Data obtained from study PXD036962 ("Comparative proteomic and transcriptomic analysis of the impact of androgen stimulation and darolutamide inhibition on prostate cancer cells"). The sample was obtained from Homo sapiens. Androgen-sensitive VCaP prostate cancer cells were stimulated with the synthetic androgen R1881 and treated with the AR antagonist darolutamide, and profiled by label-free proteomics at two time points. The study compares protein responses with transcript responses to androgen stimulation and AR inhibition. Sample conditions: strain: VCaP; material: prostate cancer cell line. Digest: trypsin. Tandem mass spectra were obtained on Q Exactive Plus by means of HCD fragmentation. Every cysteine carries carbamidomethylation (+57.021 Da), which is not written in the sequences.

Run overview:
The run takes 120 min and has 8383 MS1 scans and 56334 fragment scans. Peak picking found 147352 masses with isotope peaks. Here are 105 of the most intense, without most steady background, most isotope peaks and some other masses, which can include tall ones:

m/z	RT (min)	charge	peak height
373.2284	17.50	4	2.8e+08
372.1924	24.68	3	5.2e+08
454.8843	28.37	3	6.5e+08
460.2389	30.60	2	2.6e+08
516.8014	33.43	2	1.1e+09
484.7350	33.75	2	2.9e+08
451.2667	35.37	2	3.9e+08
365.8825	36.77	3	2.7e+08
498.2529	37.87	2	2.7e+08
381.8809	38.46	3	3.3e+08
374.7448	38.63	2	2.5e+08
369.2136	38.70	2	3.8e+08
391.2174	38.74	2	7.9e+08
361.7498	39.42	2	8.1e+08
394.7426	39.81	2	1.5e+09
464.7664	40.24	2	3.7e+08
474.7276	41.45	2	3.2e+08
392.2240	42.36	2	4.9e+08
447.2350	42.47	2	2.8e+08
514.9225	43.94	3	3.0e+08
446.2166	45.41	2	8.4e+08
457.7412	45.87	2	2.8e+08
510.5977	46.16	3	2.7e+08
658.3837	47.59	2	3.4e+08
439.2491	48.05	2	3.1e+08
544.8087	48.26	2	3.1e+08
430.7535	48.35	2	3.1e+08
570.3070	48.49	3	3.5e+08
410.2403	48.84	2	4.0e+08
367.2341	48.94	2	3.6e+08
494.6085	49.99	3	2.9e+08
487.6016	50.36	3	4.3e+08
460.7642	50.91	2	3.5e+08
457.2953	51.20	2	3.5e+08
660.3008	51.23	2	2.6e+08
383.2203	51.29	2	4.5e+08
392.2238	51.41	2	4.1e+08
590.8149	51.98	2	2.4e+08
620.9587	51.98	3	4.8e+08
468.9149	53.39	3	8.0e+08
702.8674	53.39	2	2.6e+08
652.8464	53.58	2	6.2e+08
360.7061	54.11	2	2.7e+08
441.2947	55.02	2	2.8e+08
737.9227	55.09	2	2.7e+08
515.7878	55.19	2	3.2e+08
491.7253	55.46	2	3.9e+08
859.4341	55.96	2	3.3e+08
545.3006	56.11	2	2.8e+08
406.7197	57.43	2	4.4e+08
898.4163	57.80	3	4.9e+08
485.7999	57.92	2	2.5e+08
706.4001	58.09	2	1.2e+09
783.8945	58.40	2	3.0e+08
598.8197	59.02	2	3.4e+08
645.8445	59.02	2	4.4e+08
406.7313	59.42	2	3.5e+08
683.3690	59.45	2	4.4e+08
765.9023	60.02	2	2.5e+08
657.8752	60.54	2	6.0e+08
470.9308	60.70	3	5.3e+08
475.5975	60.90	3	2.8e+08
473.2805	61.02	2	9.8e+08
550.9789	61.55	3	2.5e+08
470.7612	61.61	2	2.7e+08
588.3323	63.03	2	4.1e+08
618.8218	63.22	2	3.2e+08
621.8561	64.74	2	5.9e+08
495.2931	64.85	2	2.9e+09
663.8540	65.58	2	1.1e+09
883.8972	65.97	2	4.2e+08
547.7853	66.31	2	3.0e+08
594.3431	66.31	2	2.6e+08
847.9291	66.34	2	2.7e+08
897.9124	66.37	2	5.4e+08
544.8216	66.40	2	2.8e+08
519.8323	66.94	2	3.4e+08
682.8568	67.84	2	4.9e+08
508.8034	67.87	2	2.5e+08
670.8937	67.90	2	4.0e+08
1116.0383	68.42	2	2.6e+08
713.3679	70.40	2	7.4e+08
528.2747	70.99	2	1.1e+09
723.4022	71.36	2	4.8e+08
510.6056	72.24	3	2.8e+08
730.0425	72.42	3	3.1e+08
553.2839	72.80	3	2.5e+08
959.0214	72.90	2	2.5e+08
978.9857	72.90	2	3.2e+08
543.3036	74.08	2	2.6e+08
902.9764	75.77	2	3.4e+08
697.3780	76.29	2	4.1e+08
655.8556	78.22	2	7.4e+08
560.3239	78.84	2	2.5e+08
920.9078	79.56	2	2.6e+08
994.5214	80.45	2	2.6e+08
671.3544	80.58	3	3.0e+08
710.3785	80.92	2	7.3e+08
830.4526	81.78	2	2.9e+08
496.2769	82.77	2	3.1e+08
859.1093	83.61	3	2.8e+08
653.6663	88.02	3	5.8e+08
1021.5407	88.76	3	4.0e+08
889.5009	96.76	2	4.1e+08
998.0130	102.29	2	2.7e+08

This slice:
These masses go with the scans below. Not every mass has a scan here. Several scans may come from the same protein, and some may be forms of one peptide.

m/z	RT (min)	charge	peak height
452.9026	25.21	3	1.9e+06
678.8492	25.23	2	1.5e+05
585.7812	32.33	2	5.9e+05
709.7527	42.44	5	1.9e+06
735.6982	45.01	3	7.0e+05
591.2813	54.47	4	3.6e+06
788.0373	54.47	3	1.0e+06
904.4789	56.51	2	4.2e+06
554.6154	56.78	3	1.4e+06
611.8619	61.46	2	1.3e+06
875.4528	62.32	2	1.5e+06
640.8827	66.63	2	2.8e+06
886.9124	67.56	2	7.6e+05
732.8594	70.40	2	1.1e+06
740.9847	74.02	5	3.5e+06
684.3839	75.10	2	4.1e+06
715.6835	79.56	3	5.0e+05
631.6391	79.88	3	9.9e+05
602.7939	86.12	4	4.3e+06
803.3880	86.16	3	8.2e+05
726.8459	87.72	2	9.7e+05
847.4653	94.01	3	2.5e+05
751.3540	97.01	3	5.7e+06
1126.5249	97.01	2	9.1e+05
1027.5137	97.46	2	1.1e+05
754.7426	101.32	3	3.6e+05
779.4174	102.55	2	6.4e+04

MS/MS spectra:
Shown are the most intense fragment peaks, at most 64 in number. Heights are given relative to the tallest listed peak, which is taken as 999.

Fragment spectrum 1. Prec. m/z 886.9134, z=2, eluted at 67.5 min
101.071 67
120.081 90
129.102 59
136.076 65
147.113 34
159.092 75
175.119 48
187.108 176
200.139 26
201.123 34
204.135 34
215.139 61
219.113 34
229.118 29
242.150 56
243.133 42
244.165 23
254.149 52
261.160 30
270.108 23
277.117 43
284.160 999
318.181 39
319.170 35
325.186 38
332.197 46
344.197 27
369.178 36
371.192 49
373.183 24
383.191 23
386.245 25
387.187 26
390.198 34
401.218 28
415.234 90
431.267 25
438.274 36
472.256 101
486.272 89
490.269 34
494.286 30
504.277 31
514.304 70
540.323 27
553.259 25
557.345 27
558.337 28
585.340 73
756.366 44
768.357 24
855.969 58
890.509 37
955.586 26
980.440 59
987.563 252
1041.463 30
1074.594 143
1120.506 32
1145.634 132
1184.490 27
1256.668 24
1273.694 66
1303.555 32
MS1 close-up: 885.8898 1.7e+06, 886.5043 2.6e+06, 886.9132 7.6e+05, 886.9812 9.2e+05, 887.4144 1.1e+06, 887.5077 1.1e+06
Proposed peptide: IEQVDFSWNTYADGK
Confidence in the match: 99%
Other possibilities: none found
Source protein: Phospholipid-transporting ATPase IC (ATP8B1, O43520)
Peaks accounted for: 147.113 is y1 +K, 204.135 is y2 +G, 390.198 is y4 +AD, 553.259 is y5 +Y, 768.357 is y7 +NT, 1041.463 is y9 +SW, 1303.555 is y11 +DF, 243.133 is b2 +IE, 371.192 is b3 +Q, 129.102 is y1-18, 187.108 is y2-17, 215.139 is a2, 101.071 is imm. Q, 120.081 is imm. F, 136.076 is imm. Y, 159.092 is imm. W

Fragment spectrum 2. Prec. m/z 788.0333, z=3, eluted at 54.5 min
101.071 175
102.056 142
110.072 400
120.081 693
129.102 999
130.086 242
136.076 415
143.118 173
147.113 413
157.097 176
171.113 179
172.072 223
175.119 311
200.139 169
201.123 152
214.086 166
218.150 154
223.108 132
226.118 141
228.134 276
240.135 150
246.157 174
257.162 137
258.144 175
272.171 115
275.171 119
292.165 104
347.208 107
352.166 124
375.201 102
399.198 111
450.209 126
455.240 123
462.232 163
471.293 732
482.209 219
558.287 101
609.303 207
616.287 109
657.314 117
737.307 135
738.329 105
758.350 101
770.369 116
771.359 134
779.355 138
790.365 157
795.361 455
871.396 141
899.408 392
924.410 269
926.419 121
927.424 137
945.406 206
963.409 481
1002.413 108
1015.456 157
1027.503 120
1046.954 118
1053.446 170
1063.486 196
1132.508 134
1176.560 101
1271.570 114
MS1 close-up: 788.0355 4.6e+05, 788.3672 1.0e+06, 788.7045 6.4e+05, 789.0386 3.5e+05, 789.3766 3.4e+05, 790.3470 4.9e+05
Proposed peptide: VGLGFFYKDEDKPEDEM[+15.9949]AQK
Confidence in the match: 90%
Other possibilities: none found
Source protein: Calmodulin-regulated spectrin-associated protein 3 (CAMSAP3, Q9P1Y5)
Peaks accounted for: 147.113 is y1 +K, 275.171 is y2 +Q, 737.307 is y6, 963.409 is y8 +PE, 482.209 is y8^2+, 1046.954 is y17^2+, 157.097 is b2 +VG, 130.086 is y1-17, 257.162 is y2-18, 258.144 is y2-17, 558.287 is y5-64, 899.408 is y8-64, 945.406 is y8-18, 450.209 is y8-64^2+, 1027.503 is y9-64, 1271.570 is y11-64, 926.419 is b16-18^2+, 129.102 is a2, 228.134 is int. GLG, 352.166 is int. GFF, 375.201 is int. GLGF, 101.071 is imm. Q, 102.056 is imm. E, 120.081 is imm. F, 136.076 is imm. Y

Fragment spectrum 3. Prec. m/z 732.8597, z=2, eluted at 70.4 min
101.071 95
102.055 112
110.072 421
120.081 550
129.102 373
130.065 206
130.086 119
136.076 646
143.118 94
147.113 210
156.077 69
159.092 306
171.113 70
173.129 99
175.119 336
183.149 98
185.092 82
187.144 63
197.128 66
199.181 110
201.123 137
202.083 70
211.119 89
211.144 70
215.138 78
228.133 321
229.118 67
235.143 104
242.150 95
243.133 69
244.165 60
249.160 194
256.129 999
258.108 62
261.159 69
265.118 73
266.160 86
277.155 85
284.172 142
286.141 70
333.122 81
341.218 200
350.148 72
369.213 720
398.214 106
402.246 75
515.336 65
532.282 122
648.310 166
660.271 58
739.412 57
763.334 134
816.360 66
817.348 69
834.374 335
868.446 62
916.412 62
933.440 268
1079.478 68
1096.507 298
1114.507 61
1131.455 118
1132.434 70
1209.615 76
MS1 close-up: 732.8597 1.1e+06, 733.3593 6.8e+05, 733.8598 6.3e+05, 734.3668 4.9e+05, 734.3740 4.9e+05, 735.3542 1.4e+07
Proposed peptide: [+27.9949]-NLLYVADSYNHK
Confidence in the match: 90%
Other possibilities: none found
Source protein: NHL repeat-containing protein 2 (NHLRC2, Q8NBF2)
Peaks accounted for: 147.113 is y1 +K, 284.172 is y2 +H, 398.214 is y3 +N, 648.310 is y5 +SY, 763.334 is y6 +D, 834.374 is y7 +A, 933.440 is y8 +V, 1096.507 is y9 +Y, 256.129 is b2 +[+27.9949]-NL, 369.213 is b3 +L, 532.282 is b4 +Y, 129.102 is y1-18, 130.086 is y1-17, 266.160 is y2-18, 816.360 is y7-18, 817.348 is y7-17, 916.412 is y8-17, 1079.478 is y9-17, 228.133 is a2, 341.218 is a3, 143.118 is int. VA-28, 171.113 is int. VA, 249.160 is int. LY-28, 277.155 is int. LY, 286.141 is int. VAD, 110.072 is imm. H, 136.076 is imm. Y

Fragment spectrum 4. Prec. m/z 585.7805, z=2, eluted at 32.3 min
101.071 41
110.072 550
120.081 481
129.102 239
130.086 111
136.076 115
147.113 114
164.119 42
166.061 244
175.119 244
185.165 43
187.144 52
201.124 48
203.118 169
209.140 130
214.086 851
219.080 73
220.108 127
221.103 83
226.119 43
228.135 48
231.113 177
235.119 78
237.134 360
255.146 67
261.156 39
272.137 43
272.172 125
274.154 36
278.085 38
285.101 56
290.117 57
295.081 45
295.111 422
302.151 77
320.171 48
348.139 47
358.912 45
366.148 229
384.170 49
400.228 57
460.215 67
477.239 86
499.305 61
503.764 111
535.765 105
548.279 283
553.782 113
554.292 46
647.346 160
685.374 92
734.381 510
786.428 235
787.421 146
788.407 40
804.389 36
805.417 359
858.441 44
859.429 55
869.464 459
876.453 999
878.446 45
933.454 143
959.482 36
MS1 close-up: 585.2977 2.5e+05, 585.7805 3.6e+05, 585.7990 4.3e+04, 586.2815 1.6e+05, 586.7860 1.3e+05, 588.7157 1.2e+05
Proposed peptide: FM[+15.9949]AASVASTNR
Confidence in the match: 99%
Other possibilities: none found
Source protein: Phospholipid-transporting ATPase IC (ATP8B1, O43520)
Peaks accounted for: 175.119 is y1 +R, 477.239 is y4 +STN, 548.279 is y5 +A, 647.346 is y6 +V, 734.381 is y7 +S, 805.417 is y8 +A, 876.453 is y9 +A, 295.111 is b2 +FM[+15.9949], 366.148 is b3 +A, 272.137 is y2-17, 460.215 is y4-17, 858.441 is y9-18, 859.429 is y9-17, 231.113 is b2-64, 302.151 is b3-64, 348.139 is b3-18, 553.782 is parent-64^2+, 219.080 is int. M[+15.9949]A, 290.117 is int. M[+15.9949]AA, 120.081 is imm. F
Another precursor seems to contribute: VHM[+15.9949]TWVQPR/2 at m/z 585.30, with 237.134 is b2, 272.172 is y2, 384.170 is b3, 400.228 is y3, 685.374 is y5, 786.428 is y6

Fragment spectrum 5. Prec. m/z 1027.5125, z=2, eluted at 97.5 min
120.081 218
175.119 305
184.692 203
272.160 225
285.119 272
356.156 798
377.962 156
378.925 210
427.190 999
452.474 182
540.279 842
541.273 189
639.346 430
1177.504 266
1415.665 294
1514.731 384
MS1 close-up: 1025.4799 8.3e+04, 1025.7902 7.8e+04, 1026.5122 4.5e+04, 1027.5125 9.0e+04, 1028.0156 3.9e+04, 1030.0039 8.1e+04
Proposed peptide: [+27.9949]-GAQAAIVVYDITNTDTFAR
Confidence in the match: 40%
Other possibilities: something unlisted, probability 60%
Source protein: Ras-related protein Rab-5C (RAB5C, P51148), if the peptide is right
Peaks accounted for: 175.119 is y1 +R, 1415.665 is y12, 1514.731 is y13 +V, 285.119 is b3 +[+27.9949]-GAQ, 356.156 is b4 +A, 427.190 is b5 +A, 540.279 is b6 +I, 639.346 is b7 +V, 120.081 is imm. F

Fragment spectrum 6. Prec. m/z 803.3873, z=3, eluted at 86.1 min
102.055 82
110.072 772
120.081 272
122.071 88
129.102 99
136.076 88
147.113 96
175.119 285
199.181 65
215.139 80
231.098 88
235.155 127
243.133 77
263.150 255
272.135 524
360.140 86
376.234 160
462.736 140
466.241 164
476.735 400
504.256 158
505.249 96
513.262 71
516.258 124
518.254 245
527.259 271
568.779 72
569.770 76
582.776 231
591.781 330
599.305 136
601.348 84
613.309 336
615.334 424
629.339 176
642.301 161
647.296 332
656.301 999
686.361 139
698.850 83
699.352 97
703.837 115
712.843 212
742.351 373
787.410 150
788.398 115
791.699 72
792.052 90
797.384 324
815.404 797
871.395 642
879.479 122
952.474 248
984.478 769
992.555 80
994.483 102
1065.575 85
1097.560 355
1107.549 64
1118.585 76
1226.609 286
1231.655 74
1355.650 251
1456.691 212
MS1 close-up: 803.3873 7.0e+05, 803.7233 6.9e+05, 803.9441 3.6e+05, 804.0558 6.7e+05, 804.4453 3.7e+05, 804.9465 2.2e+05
Proposed peptide: RDPFIGEHTEEILEEFGFSR
Confidence in the match: 99%
Other possibilities: none found
Source protein: Alpha-methylacyl-CoA racemase (AMACR, Q9UHK6)
Peaks accounted for: 175.119 is y1 +R, 466.241 is y4 +GFS, 613.309 is y5 +F, 742.351 is y6 +E, 871.395 is y7 +E, 984.478 is y8 +L, 1097.560 is y9 +I, 1226.609 is y10 +E, 1355.650 is y11 +E, 1456.691 is y12 +T, 797.384 is y13^2+ +H, 272.135 is b2 +RD, 516.258 is b4 +PF, 629.339 is b5 +I, 686.361 is b6 +G, 815.404 is b7 +E, 476.735 is b8^2+ +H, 527.259 is b9^2+ +T, 591.781 is b10^2+ +E, 656.301 is b11^2+ +E, 712.843 is b12^2+ +I, 518.254 is b9-18^2+, 582.776 is b10-18^2+, 647.296 is b11-18^2+, 703.837 is b12-18^2+, 601.348 is a5, 787.410 is a7, 215.139 is int. EI-28, 231.098 is int. TE, 243.133 is int. EI, 360.140 is int. TEE, 102.055 is imm. E, 110.072 is imm. H, 120.081 is imm. F

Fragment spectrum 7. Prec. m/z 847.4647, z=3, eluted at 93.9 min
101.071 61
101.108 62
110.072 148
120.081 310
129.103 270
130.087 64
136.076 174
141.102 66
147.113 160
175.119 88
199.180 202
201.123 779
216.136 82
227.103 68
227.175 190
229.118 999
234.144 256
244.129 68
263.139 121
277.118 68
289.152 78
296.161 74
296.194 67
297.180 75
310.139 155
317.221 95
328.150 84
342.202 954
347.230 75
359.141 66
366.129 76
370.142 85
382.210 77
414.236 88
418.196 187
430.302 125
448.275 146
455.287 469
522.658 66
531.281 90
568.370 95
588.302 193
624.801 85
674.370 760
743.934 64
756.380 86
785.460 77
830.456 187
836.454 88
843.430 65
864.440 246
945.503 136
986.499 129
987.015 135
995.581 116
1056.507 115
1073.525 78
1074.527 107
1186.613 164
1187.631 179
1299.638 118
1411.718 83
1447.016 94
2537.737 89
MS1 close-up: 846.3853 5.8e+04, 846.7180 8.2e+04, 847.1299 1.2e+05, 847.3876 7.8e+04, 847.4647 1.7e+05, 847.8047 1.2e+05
Proposed peptide: DLILLGATAIEDKLQ[+0.9840]DGVPETISK
Confidence in the match: 70%
Other possibilities: DLILLGATAIEDKLQDGVPETISK isolated at M+1, probability 30%
Either deamidation, or the instrument picked a heavier isotope.
Source protein: Phospholipid-transporting ATPase IC (ATP8B1, O43520)
Fragments explained for the leading candidate: 147.113 is y1 +K, 234.144 is y2 +S, 347.230 is y3 +I, 448.275 is y4 +T, 674.370 is y6 +PE, 830.456 is y8 +GV, 945.503 is y9 +D, 1074.527 is y10 +Q[+0.9840], 1187.631 is y11 +L, 987.015 is y19^2+, 229.118 is b2 +DL, 342.202 is b3 +I, 455.287 is b4 +L, 568.370 is b5 +L, 129.103 is y1-18, 130.087 is y1-17, 216.136 is y2-18, 1056.507 is y10-18, 201.123 is a2, 199.180 is int. LI-28, 227.103 is int. PE, 227.175 is int. LI, 244.129 is int. DK, 310.139 is int. PET-18, 328.150 is int. PET, 101.108 is imm. K

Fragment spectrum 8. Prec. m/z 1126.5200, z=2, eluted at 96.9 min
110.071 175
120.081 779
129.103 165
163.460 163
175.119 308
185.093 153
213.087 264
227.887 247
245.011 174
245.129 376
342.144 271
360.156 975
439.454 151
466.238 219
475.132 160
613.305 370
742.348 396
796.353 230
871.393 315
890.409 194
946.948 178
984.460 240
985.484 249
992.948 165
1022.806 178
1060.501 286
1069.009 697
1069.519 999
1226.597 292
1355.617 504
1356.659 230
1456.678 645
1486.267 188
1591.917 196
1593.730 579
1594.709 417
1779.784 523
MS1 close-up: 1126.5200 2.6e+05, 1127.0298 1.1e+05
Relative to scan 6, the neutral mass is about 156.11 Da lighter. The peaks in common include that scan's y1, y4, y5, y6, y7, y8, y10 and y12.
Proposed peptide: DPFIGEHTEEILEEFGFSR
Confidence in the match: 90%
Other possibilities: none found
Source protein: Alpha-methylacyl-CoA racemase (AMACR, Q9UHK6)
Peaks accounted for: 175.119 is y1 +R, 466.238 is y4 +GFS, 613.305 is y5 +F, 742.348 is y6 +E, 871.393 is y7 +E, 984.460 is y8 +L, 1226.597 is y10 +EI, 1355.617 is y11 +E, 1456.678 is y12 +T, 1593.730 is y13 +H, 1779.784 is y15 +GE, 890.409 is y15^2+, 946.948 is y16^2+ +I, 1069.009 is y18^2+ +PF, 213.087 is b2 +DP, 360.156 is b3 +F, 796.353 is b7, 245.129 is y2-17, 1060.501 is y18-17^2+, 342.144 is b3-18, 185.093 is a2, 110.071 is imm. H, 120.081 is imm. F, 1069.519 is y18^2+ M+1

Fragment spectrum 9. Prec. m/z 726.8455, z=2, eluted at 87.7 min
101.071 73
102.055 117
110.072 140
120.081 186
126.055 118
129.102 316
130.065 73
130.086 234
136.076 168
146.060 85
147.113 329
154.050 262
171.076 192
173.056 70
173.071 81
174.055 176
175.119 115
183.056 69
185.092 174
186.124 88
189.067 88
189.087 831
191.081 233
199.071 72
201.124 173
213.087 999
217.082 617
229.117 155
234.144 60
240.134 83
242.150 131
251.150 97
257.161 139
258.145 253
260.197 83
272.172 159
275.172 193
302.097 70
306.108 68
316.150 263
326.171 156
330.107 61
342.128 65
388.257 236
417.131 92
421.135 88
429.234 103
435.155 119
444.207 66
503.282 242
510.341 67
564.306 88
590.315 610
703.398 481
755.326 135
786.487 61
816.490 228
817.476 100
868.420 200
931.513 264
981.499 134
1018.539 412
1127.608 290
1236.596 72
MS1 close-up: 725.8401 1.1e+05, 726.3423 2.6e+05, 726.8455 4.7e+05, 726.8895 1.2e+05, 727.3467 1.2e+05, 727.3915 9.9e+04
Proposed peptide: SEW[+31.9898]SDLLSDLQK
Confidence in the match: 90%
Other possibilities: none found
Source protein: ATP-dependent 6-phosphofructokinase, muscle type (PFKM, P08237)
Peaks accounted for: 147.113 is y1 +K, 275.172 is y2 +Q, 388.257 is y3 +L, 503.282 is y4 +D, 590.315 is y5 +S, 703.398 is y6 +L, 816.490 is y7 +L, 931.513 is y8 +D, 1018.539 is y9 +S, 1236.596 is y10 +W[+31.9898], 217.082 is b2 +SE, 435.155 is b3 +W[+31.9898], 129.102 is y1-18, 130.086 is y1-17, 257.161 is y2-18, 258.145 is y2-17, 199.071 is b2-18, 189.087 is a2, 201.124 is int. LS, 229.117 is int. DL, 242.150 is int. LQ, 306.108 is int. W[+31.9898]S, 316.150 is int. SDL, 421.135 is int. W[+31.9898]SD, 429.234 is int. SDLL, 444.207 is int. SDLQ, 101.071 is imm. Q, 102.055 is imm. E

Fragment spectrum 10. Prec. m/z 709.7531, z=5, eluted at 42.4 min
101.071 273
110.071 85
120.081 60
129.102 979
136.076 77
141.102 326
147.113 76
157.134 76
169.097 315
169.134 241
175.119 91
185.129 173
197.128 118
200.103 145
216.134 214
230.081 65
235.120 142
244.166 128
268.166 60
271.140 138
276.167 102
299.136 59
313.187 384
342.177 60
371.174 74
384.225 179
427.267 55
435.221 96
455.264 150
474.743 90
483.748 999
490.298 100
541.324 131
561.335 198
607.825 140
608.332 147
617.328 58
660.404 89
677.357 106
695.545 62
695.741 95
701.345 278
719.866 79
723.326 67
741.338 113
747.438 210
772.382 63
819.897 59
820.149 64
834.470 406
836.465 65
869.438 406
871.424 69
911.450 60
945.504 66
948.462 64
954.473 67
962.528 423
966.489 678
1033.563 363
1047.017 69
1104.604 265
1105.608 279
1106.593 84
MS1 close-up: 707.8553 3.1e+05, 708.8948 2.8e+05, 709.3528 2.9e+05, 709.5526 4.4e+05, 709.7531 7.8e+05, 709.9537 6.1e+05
Proposed peptide: APVYM[+15.9949]PHPETPSKPSPCLVGEASKPPAPSEGSPK isolated at M+2
Confidence in the match: 90%
Other possibilities: none found
Source protein: Calmodulin-regulated spectrin-associated protein 3 (CAMSAP3, Q9P1Y5)
Peaks accounted for: 147.113 is y1 +K, 244.166 is y2 +P, 701.345 is y7, 772.382 is y8 +A, 869.438 is y9 +P, 435.221 is y9^2+, 966.489 is y10 +P, 483.748 is y10^2+, 719.866 is y15^2+, 954.473 is y19^2+, 169.097 is b2 +AP, 268.166 is b3 +V, 129.102 is y1-18, 313.187 is y3-18, 474.743 is y10-18^2+, 141.102 is a2, 371.174 is int. PCL, 384.225 is int. ASKP, 741.338 is int. PVYM[+15.9949]PH, 110.071 is imm. H, 136.076 is imm. Y

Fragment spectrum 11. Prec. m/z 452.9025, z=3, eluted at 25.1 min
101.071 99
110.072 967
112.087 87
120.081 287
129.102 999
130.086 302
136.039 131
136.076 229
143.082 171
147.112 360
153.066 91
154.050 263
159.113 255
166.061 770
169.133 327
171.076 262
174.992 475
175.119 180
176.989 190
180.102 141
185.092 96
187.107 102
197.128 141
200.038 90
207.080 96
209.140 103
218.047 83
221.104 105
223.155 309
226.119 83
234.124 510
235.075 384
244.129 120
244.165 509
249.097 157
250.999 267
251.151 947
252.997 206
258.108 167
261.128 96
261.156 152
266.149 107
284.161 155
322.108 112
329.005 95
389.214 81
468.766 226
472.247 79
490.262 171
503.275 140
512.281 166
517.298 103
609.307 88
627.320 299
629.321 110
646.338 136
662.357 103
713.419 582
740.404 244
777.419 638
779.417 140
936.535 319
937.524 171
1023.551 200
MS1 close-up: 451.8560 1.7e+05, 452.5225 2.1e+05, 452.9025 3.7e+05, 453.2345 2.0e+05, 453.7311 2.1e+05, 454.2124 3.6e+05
Proposed peptide: VSM[+15.9949]SPVLHTQNK
Confidence in the match: 99%
Other possibilities: none found
Source protein: Nuclear pore membrane glycoprotein 210 (NUP210, Q8TEM1)
Peaks accounted for: 147.112 is y1 +K, 261.156 is y2 +N, 389.214 is y3 +Q, 490.262 is y4 +T, 627.320 is y5 +H, 740.404 is y6 +L, 936.535 is y8 +PV, 468.766 is y8^2+, 1023.551 is y9 +S, 512.281 is y9^2+, 629.321 is y11^2+ +SM[+15.9949], 187.107 is b2 +VS, 129.102 is y1-18, 130.086 is y1-17, 244.129 is y2-17, 472.247 is y4-18, 609.307 is y5-18, 503.275 is y9-18^2+, 159.113 is a2, 266.149 is int. SPV-18, 284.161 is int. SPV, 322.108 is int. SM[+15.9949]S, 101.071 is imm. Q, 110.072 is imm. H

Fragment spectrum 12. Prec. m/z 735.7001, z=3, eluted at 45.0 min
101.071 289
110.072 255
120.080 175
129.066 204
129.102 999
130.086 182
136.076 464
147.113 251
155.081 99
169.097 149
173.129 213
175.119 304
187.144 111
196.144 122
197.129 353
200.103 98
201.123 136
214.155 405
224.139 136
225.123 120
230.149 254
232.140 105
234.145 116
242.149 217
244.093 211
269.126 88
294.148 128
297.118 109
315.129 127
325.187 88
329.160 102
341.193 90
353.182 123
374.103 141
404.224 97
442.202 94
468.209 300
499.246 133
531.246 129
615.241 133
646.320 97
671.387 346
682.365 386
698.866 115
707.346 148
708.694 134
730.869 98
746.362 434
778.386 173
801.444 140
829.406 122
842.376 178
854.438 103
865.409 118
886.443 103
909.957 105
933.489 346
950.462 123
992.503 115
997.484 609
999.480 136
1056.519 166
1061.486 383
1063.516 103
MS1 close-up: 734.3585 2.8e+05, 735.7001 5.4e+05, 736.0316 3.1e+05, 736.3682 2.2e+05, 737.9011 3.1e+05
Proposed peptide: none found

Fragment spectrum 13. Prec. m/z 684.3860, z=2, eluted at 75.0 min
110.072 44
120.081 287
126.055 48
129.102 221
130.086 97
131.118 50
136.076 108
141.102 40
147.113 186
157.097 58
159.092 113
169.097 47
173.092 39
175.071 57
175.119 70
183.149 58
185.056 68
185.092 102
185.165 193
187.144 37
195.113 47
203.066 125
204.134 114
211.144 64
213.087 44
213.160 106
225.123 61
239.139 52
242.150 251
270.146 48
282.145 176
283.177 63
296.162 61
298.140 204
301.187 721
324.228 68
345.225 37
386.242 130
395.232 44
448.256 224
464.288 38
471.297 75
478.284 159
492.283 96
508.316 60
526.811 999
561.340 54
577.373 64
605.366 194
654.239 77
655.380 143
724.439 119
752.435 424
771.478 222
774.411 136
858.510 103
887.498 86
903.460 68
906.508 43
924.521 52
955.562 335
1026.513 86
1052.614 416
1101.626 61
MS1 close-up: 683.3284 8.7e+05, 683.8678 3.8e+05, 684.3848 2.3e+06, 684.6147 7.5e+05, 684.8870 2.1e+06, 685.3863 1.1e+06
Proposed peptide: DSLPPSPLLFPGK
Confidence in the match: 90%
Other possibilities: none found
Source protein: NHL repeat-containing protein 2 (NHLRC2, Q8NBF2)
Peaks accounted for: 147.113 is y1 +K, 204.134 is y2 +G, 301.187 is y3 +P, 448.256 is y4 +F, 561.340 is y5 +L, 771.478 is y7 +PL, 386.242 is y7^2+, 858.510 is y8 +S, 955.562 is y9 +P, 478.284 is y9^2+, 1052.614 is y10 +P, 526.811 is y10^2+, 203.066 is b2 +DS, 129.102 is y1-18, 130.086 is y1-17, 283.177 is y3-18, 185.056 is b2-18, 298.140 is b3-18, 175.071 is a2, 157.097 is int. PS-28, 183.149 is int. LP-28, 185.092 is int. PS, 195.113 is int. PP, 211.144 is int. LP, 282.145 is int. PPS, 324.228 is int. PLL, 395.232 is int. SLPP, 471.297 is int. PLLF, 492.283 is int. PPSPL, 508.316 is int. PSPLL, 605.366 is int. PPSPLL, 655.380 is int. PSPLLF, 120.081 is imm. F

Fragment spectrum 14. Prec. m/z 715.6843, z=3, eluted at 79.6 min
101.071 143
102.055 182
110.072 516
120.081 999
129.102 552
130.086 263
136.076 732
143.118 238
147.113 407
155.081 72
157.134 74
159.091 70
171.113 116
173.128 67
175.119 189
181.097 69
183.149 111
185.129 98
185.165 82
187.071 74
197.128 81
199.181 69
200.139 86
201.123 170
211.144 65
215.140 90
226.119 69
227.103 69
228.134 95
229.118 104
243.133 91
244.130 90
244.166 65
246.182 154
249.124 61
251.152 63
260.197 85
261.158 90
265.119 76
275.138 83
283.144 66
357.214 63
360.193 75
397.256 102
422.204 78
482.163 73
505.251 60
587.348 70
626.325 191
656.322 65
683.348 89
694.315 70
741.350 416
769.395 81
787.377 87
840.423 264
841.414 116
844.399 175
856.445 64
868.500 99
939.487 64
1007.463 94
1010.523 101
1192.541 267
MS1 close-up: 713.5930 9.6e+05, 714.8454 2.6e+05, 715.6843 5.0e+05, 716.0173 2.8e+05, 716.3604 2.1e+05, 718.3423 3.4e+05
Proposed peptide: [+27.9949]-VFFVHEGYQGLVDGGDHIK
Confidence in the match: 85%
Other possibilities: something unlisted, probability 15%
Source protein: ATP-dependent 6-phosphofructokinase, muscle type (PFKM, P08237)
Peaks accounted for: 147.113 is y1 +K, 260.197 is y2 +I, 397.256 is y3 +H, 626.325 is y6 +GGD, 741.350 is y7 +D, 840.423 is y8 +V, 1010.523 is y10 +GL, 275.138 is b2 +[+27.9949]-VF, 422.204 is b3 +F, 787.377 is b6 +VHE, 844.399 is b7 +G, 1007.463 is b8 +Y, 1192.541 is b10 +QG, 129.102 is y1-18, 130.086 is y1-17, 143.118 is int. GL-28, 171.113 is int. GL, 187.071 is int. EG, 251.152 is int. HI, 101.071 is imm. Q, 102.055 is imm. E, 110.072 is imm. H, 120.081 is imm. F, 136.076 is imm. Y

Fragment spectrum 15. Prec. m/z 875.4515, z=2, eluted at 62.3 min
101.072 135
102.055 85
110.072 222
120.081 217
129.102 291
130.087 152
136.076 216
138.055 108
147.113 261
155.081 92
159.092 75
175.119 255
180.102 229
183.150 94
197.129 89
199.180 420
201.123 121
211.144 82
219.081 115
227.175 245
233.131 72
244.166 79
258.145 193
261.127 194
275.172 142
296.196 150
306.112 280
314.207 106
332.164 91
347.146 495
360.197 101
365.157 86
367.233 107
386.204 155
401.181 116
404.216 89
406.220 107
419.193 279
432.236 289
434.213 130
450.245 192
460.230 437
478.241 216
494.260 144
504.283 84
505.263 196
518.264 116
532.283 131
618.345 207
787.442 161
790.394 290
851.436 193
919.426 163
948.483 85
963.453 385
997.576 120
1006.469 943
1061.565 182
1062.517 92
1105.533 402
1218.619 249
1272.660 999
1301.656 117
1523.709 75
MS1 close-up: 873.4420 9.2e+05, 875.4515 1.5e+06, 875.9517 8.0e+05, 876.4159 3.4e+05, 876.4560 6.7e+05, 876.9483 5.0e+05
Proposed peptide: LLSAM[+15.9949]LVSEGDLTEQK
Confidence in the match: 99%
Other possibilities: none found
Source protein: Sister chromatid cohesion protein PDS5 homolog A (PDS5A, Q29RF7)
Peaks accounted for: 147.113 is y1 +K, 275.172 is y2 +Q, 404.216 is y3 +E, 505.263 is y4 +T, 618.345 is y5 +L, 790.394 is y7 +GD, 919.426 is y8 +E, 1006.469 is y9 +S, 1105.533 is y10 +V, 1218.619 is y11 +L, 1523.709 is y14 +SAM[+15.9949], 227.175 is b2 +LL, 314.207 is b3 +S, 532.283 is b5 +AM[+15.9949], 129.102 is y1-18, 130.087 is y1-17, 258.145 is y2-17, 386.204 is y3-18, 1301.656 is y12-64, 296.196 is b3-18, 367.233 is b4-18, 199.180 is a2, 504.283 is a5, 306.112 is int. SAM[+15.9949], 332.164 is int. AM[+15.9949]L, 360.197 is int. M[+15.9949]LV, 419.193 is int. LSAM[+15.9949], 101.072 is imm. Q, 102.055 is imm. E

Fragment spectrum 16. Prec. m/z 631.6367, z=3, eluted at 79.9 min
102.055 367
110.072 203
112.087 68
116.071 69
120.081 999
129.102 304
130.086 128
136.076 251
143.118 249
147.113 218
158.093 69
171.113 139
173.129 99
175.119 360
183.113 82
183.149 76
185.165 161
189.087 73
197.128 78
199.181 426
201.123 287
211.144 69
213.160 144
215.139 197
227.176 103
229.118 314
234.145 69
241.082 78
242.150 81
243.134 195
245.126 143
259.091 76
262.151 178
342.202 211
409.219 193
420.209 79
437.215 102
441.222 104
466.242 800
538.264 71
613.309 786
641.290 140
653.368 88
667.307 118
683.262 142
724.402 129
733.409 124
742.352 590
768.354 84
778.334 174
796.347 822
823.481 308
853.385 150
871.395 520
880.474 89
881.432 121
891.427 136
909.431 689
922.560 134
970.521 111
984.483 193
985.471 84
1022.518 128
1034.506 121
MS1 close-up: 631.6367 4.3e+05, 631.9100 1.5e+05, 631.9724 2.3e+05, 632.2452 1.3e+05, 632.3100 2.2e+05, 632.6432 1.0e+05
Against scan 8, the neutral mass is about 359.14 Da lighter. Shared peaks include scan 8's y1, y4, y5, y6 and y7. Shifted by that mass: scan 8's b7 to 437.215 (b4 here).
Proposed peptide: IGEHTEEILEEFGFSR
Confidence in the match: 99%
Other possibilities: none found
Source protein: Alpha-methylacyl-CoA racemase (AMACR, Q9UHK6)
Peaks accounted for: 175.119 is y1 +R, 262.151 is y2 +S, 409.219 is y3 +F, 466.242 is y4 +G, 613.309 is y5 +F, 742.352 is y6 +E, 871.395 is y7 +E, 984.483 is y8 +L, 171.113 is b2 +IG, 437.215 is b4 +EH, 538.264 is b5 +T, 667.307 is b6 +E, 796.347 is b7 +E, 909.431 is b8 +I, 1022.518 is b9 +L, 158.093 is y1-17, 245.126 is y2-17, 853.385 is y7-18, 778.334 is b7-18, 891.427 is b8-18, 143.118 is a2, 768.354 is a7, 881.432 is a8, 199.181 is int. IL-28, 215.139 is int. EI-28, 227.176 is int. IL, 241.082 is int. EE-18, 243.134 is int. EI, 259.091 is int. EE, 102.055 is imm. E, 110.072 is imm. H, 112.087 is imm. R-17, 120.081 is imm. F

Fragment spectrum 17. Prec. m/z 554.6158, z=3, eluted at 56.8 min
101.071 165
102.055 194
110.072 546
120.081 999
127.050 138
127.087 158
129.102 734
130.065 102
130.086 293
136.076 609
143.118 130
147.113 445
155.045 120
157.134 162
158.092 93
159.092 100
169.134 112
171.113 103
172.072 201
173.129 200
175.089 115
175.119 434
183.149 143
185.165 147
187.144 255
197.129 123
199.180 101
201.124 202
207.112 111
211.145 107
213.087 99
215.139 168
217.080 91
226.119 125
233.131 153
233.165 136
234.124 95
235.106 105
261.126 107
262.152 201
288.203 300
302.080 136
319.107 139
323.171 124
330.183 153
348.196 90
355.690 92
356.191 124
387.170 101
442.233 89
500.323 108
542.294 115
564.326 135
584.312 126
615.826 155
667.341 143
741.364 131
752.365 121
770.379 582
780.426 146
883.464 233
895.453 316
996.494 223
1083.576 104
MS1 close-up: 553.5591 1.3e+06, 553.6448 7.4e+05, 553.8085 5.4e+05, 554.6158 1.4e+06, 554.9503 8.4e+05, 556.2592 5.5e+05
Proposed peptide: GNM[+15.9949]LFSLIGEGHKDK
Confidence in the match: 99%
Other possibilities: none found
Source protein: NHL repeat-containing protein 2 (NHLRC2, Q8NBF2)
Peaks accounted for: 147.113 is y1 +K, 584.312 is y5, 770.379 is y7 +GE, 883.464 is y8 +I, 442.233 is y8^2+, 1083.576 is y10 +SL, 542.294 is y10^2+, 615.826 is y11^2+ +F, 172.072 is b2 +GN, 319.107 is b3 +M[+15.9949], 129.102 is y1-18, 130.086 is y1-17, 752.365 is y7-18, 155.045 is b2-17, 302.080 is b3-17, 102.055 is imm. E, 110.072 is imm. H, 120.081 is imm. F

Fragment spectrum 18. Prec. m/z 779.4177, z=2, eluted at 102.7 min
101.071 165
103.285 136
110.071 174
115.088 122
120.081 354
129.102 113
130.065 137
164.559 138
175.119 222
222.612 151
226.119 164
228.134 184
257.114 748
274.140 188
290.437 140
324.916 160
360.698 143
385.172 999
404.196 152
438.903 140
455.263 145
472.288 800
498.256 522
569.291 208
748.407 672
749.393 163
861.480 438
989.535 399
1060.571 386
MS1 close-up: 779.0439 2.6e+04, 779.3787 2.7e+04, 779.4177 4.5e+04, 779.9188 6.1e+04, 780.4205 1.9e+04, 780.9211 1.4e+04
Proposed peptide: [+27.9949]-EVQLAQIFEPLSR
Confidence in the match: 90%
Other possibilities: none found
Source protein: Sister chromatid cohesion protein PDS5 homolog A (PDS5A, Q29RF7)
Peaks accounted for: 175.119 is y1 +R, 472.288 is y4 +PLS, 748.407 is y6 +FE, 861.480 is y7 +I, 989.535 is y8 +Q, 1060.571 is y9 +A, 257.114 is b2 +[+27.9949]-EV, 385.172 is b3 +Q, 498.256 is b4 +L, 569.291 is b5 +A, 455.263 is y4-17, 228.134 is int. VQ, 101.071 is imm. Q, 120.081 is imm. F

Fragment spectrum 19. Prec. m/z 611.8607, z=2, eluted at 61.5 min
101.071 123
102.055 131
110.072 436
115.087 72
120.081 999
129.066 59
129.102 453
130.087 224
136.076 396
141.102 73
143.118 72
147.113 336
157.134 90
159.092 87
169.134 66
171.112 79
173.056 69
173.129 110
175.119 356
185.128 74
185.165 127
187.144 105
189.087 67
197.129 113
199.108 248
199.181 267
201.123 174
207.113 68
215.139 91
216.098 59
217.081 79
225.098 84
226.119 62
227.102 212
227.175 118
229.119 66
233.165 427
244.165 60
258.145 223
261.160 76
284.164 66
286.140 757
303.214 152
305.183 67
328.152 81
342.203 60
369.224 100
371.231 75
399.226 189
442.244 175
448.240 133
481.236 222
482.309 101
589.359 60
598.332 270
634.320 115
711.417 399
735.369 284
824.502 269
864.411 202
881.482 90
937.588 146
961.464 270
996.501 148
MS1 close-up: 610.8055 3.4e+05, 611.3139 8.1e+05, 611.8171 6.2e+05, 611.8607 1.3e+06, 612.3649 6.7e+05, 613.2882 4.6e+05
Proposed peptide: DGLLIIGVHSAK
Confidence in the match: 99%
Other possibilities: none found
Source protein: NHL repeat-containing protein 2 (NHLRC2, Q8NBF2)
Peaks accounted for: 147.113 is y1 +K, 305.183 is y3 +SA, 442.244 is y4 +H, 598.332 is y6 +GV, 711.417 is y7 +I, 824.502 is y8 +I, 937.588 is y9 +L, 173.056 is b2 +DG, 286.140 is b3 +L, 399.226 is b4 +L, 129.102 is y1-18, 130.087 is y1-17, 201.123 is y2-17, 258.145 is a3, 371.231 is a4, 110.072 is imm. H
Another precursor seems to contribute: LFPETWTAEK/2 at m/z 611.31, with 261.160 is b2, 448.240 is y4, 634.320 is y5, 735.369 is y6, 864.411 is y7, 961.464 is y8

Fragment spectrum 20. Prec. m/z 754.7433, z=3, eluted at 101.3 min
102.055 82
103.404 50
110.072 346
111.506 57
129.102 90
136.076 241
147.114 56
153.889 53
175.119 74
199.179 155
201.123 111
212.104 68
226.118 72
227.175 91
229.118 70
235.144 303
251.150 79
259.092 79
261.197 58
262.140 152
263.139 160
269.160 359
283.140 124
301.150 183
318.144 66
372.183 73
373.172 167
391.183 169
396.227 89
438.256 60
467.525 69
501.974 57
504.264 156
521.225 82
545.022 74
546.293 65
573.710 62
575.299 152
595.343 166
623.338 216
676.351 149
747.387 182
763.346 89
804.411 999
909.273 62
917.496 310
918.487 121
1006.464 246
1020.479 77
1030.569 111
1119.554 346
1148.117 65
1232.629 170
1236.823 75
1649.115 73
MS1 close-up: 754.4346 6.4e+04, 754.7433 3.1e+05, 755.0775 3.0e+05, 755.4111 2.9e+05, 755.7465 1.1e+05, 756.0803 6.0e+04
Proposed peptide: VYEEIEKDLILLGATAIEDK
Confidence in the match: 99%
Other possibilities: none found
Source protein: Phospholipid-transporting ATPase IC (ATP8B1, O43520)
Peaks accounted for: 147.114 is y1 +K, 262.140 is y2 +D, 391.183 is y3 +E, 504.264 is y4 +I, 575.299 is y5 +A, 676.351 is y6 +T, 747.387 is y7 +A, 804.411 is y8 +G, 917.496 is y9 +L, 1030.569 is y10 +L, 263.139 is b2 +VY, 521.225 is b4 +EE, 763.346 is b6 +IE, 1006.464 is b8 +KD, 1119.554 is b9 +L, 1232.629 is b10 +I, 129.102 is y1-18, 373.172 is y3-18, 235.144 is a2, 199.179 is int. LI-28, 201.123 is int. DL-28, 227.175 is int. LI, 229.118 is int. DL, 259.092 is int. EE, 301.150 is int. GATA, 102.055 is imm. E, 136.076 is imm. Y

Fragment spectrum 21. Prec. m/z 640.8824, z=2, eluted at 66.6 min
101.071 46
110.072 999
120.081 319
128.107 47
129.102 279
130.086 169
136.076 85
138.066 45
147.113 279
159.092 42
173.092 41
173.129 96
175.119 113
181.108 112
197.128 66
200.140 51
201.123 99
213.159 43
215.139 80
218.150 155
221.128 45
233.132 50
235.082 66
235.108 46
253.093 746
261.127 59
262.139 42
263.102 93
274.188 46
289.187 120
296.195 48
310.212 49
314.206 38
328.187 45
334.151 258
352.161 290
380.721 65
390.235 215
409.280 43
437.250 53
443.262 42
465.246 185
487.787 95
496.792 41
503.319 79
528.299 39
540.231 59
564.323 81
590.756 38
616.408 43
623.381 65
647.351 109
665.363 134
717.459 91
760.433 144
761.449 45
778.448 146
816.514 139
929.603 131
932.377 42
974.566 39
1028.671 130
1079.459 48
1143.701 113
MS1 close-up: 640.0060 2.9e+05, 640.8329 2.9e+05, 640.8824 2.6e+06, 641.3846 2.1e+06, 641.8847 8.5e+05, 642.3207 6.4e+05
Proposed peptide: HDVIVTIITAAK
Confidence in the match: 99%
Other possibilities: none found
Source protein: Sister chromatid cohesion protein PDS5 homolog A (PDS5A, Q29RF7)
Peaks accounted for: 147.113 is y1 +K, 218.150 is y2 +A, 289.187 is y3 +A, 390.235 is y4 +T, 503.319 is y5 +I, 616.408 is y6 +I, 816.514 is y8 +VT, 929.603 is y9 +I, 1028.671 is y10 +V, 1143.701 is y11 +D, 253.093 is b2 +HD, 352.161 is b3 +V, 465.246 is b4 +I, 665.363 is b6 +VT, 778.448 is b7 +I, 496.792 is b9^2+ +IT, 129.102 is y1-18, 130.086 is y1-17, 200.140 is y2-18, 201.123 is y2-17, 235.082 is b2-18, 334.151 is b3-18, 647.351 is b6-18, 760.433 is b7-18, 380.721 is b7-18^2+, 974.566 is b9-18, 487.787 is b9-18^2+, 437.250 is a4, 173.092 is int. TA, 197.128 is int. TI-18, 213.159 is int. VI, 215.139 is int. TI, 296.195 is int. IVT-18, 314.206 is int. IVT, 328.187 is int. DVI, 110.072 is imm. H

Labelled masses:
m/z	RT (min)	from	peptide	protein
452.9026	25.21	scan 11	VSM[+15.9949]SPVLHTQNK	NUP210
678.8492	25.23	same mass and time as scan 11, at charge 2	VSM[+15.9949]SPVLHTQNK	NUP210
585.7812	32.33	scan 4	FM[+15.9949]AASVASTNR	ATP8B1
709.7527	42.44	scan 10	APVYM[+15.9949]PHPETPSKPSPCLVGEASKPPAPSEGSPK isolated at M+2	CAMSAP3
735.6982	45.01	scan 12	unknown	-
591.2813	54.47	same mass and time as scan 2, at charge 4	VGLGFFYKDEDKPEDEM[+15.9949]AQK	CAMSAP3
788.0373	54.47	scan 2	VGLGFFYKDEDKPEDEM[+15.9949]AQK	CAMSAP3
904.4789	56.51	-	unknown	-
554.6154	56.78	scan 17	GNM[+15.9949]LFSLIGEGHKDK	NHLRC2
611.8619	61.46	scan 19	DGLLIIGVHSAK	NHLRC2
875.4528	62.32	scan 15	LLSAM[+15.9949]LVSEGDLTEQK	PDS5A
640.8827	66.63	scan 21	HDVIVTIITAAK	PDS5A
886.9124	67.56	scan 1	IEQVDFSWNTYADGK	ATP8B1
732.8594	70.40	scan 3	[+27.9949]-NLLYVADSYNHK	NHLRC2
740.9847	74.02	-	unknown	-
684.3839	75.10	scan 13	DSLPPSPLLFPGK	NHLRC2
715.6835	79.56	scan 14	[+27.9949]-VFFVHEGYQGLVDGGDHIK	PFKM
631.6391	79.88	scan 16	IGEHTEEILEEFGFSR	AMACR
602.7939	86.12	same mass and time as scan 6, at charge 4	RDPFIGEHTEEILEEFGFSR	AMACR
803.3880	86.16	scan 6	RDPFIGEHTEEILEEFGFSR	AMACR
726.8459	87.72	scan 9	SEW[+31.9898]SDLLSDLQK	PFKM
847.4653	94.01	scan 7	DLILLGATAIEDKLQ[+0.9840]DGVPETISK (uncertain)	ATP8B1
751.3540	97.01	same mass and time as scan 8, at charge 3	DPFIGEHTEEILEEFGFSR	AMACR
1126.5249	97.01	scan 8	DPFIGEHTEEILEEFGFSR	AMACR
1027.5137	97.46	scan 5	[+27.9949]-GAQAAIVVYDITNTDTFAR (only a guess)	RAB5C, if the peptide is right
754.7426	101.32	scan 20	VYEEIEKDLILLGATAIEDK	ATP8B1
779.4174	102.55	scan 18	[+27.9949]-EVQLAQIFEPLSR	PDS5A

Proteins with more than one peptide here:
- Scans 1, 4, 7 and 20: 4 peptides of Phospholipid-transporting ATPase IC (ATP8B1, O43520). These scans cover residues 490-504, 673-683 and 690-720 of its 1251 residues.
- Scans 2 and 10: 2 peptides of Calmodulin-regulated spectrin-associated protein 3 (CAMSAP3, Q9P1Y5). These scans cover residues 516-549 and 883-902 of its 1249 residues.
- Scans 3, 13, 17 and 19: 4 peptides of NHL repeat-containing protein 2 (NHLRC2, Q8NBF2). These scans cover residues 111-122, 172-186, 216-228 and 487-498 of its 726 residues.
- Scans 6, 8 and 16: 3 peptides of Alpha-methylacyl-CoA racemase (AMACR, Q9UHK6). These scans cover residues 342-361 of its 382 residues.
- Scans 9 and 14: 2 peptides of ATP-dependent 6-phosphofructokinase, muscle type (PFKM, P08237). These scans cover residues 48-66 and 130-141 of its 780 residues.
- Scans 15, 18 and 21: 3 peptides of Sister chromatid cohesion protein PDS5 homolog A (PDS5A, Q29RF7). These scans cover residues 378-389, 751-763 and 863-878 of its 1337 residues.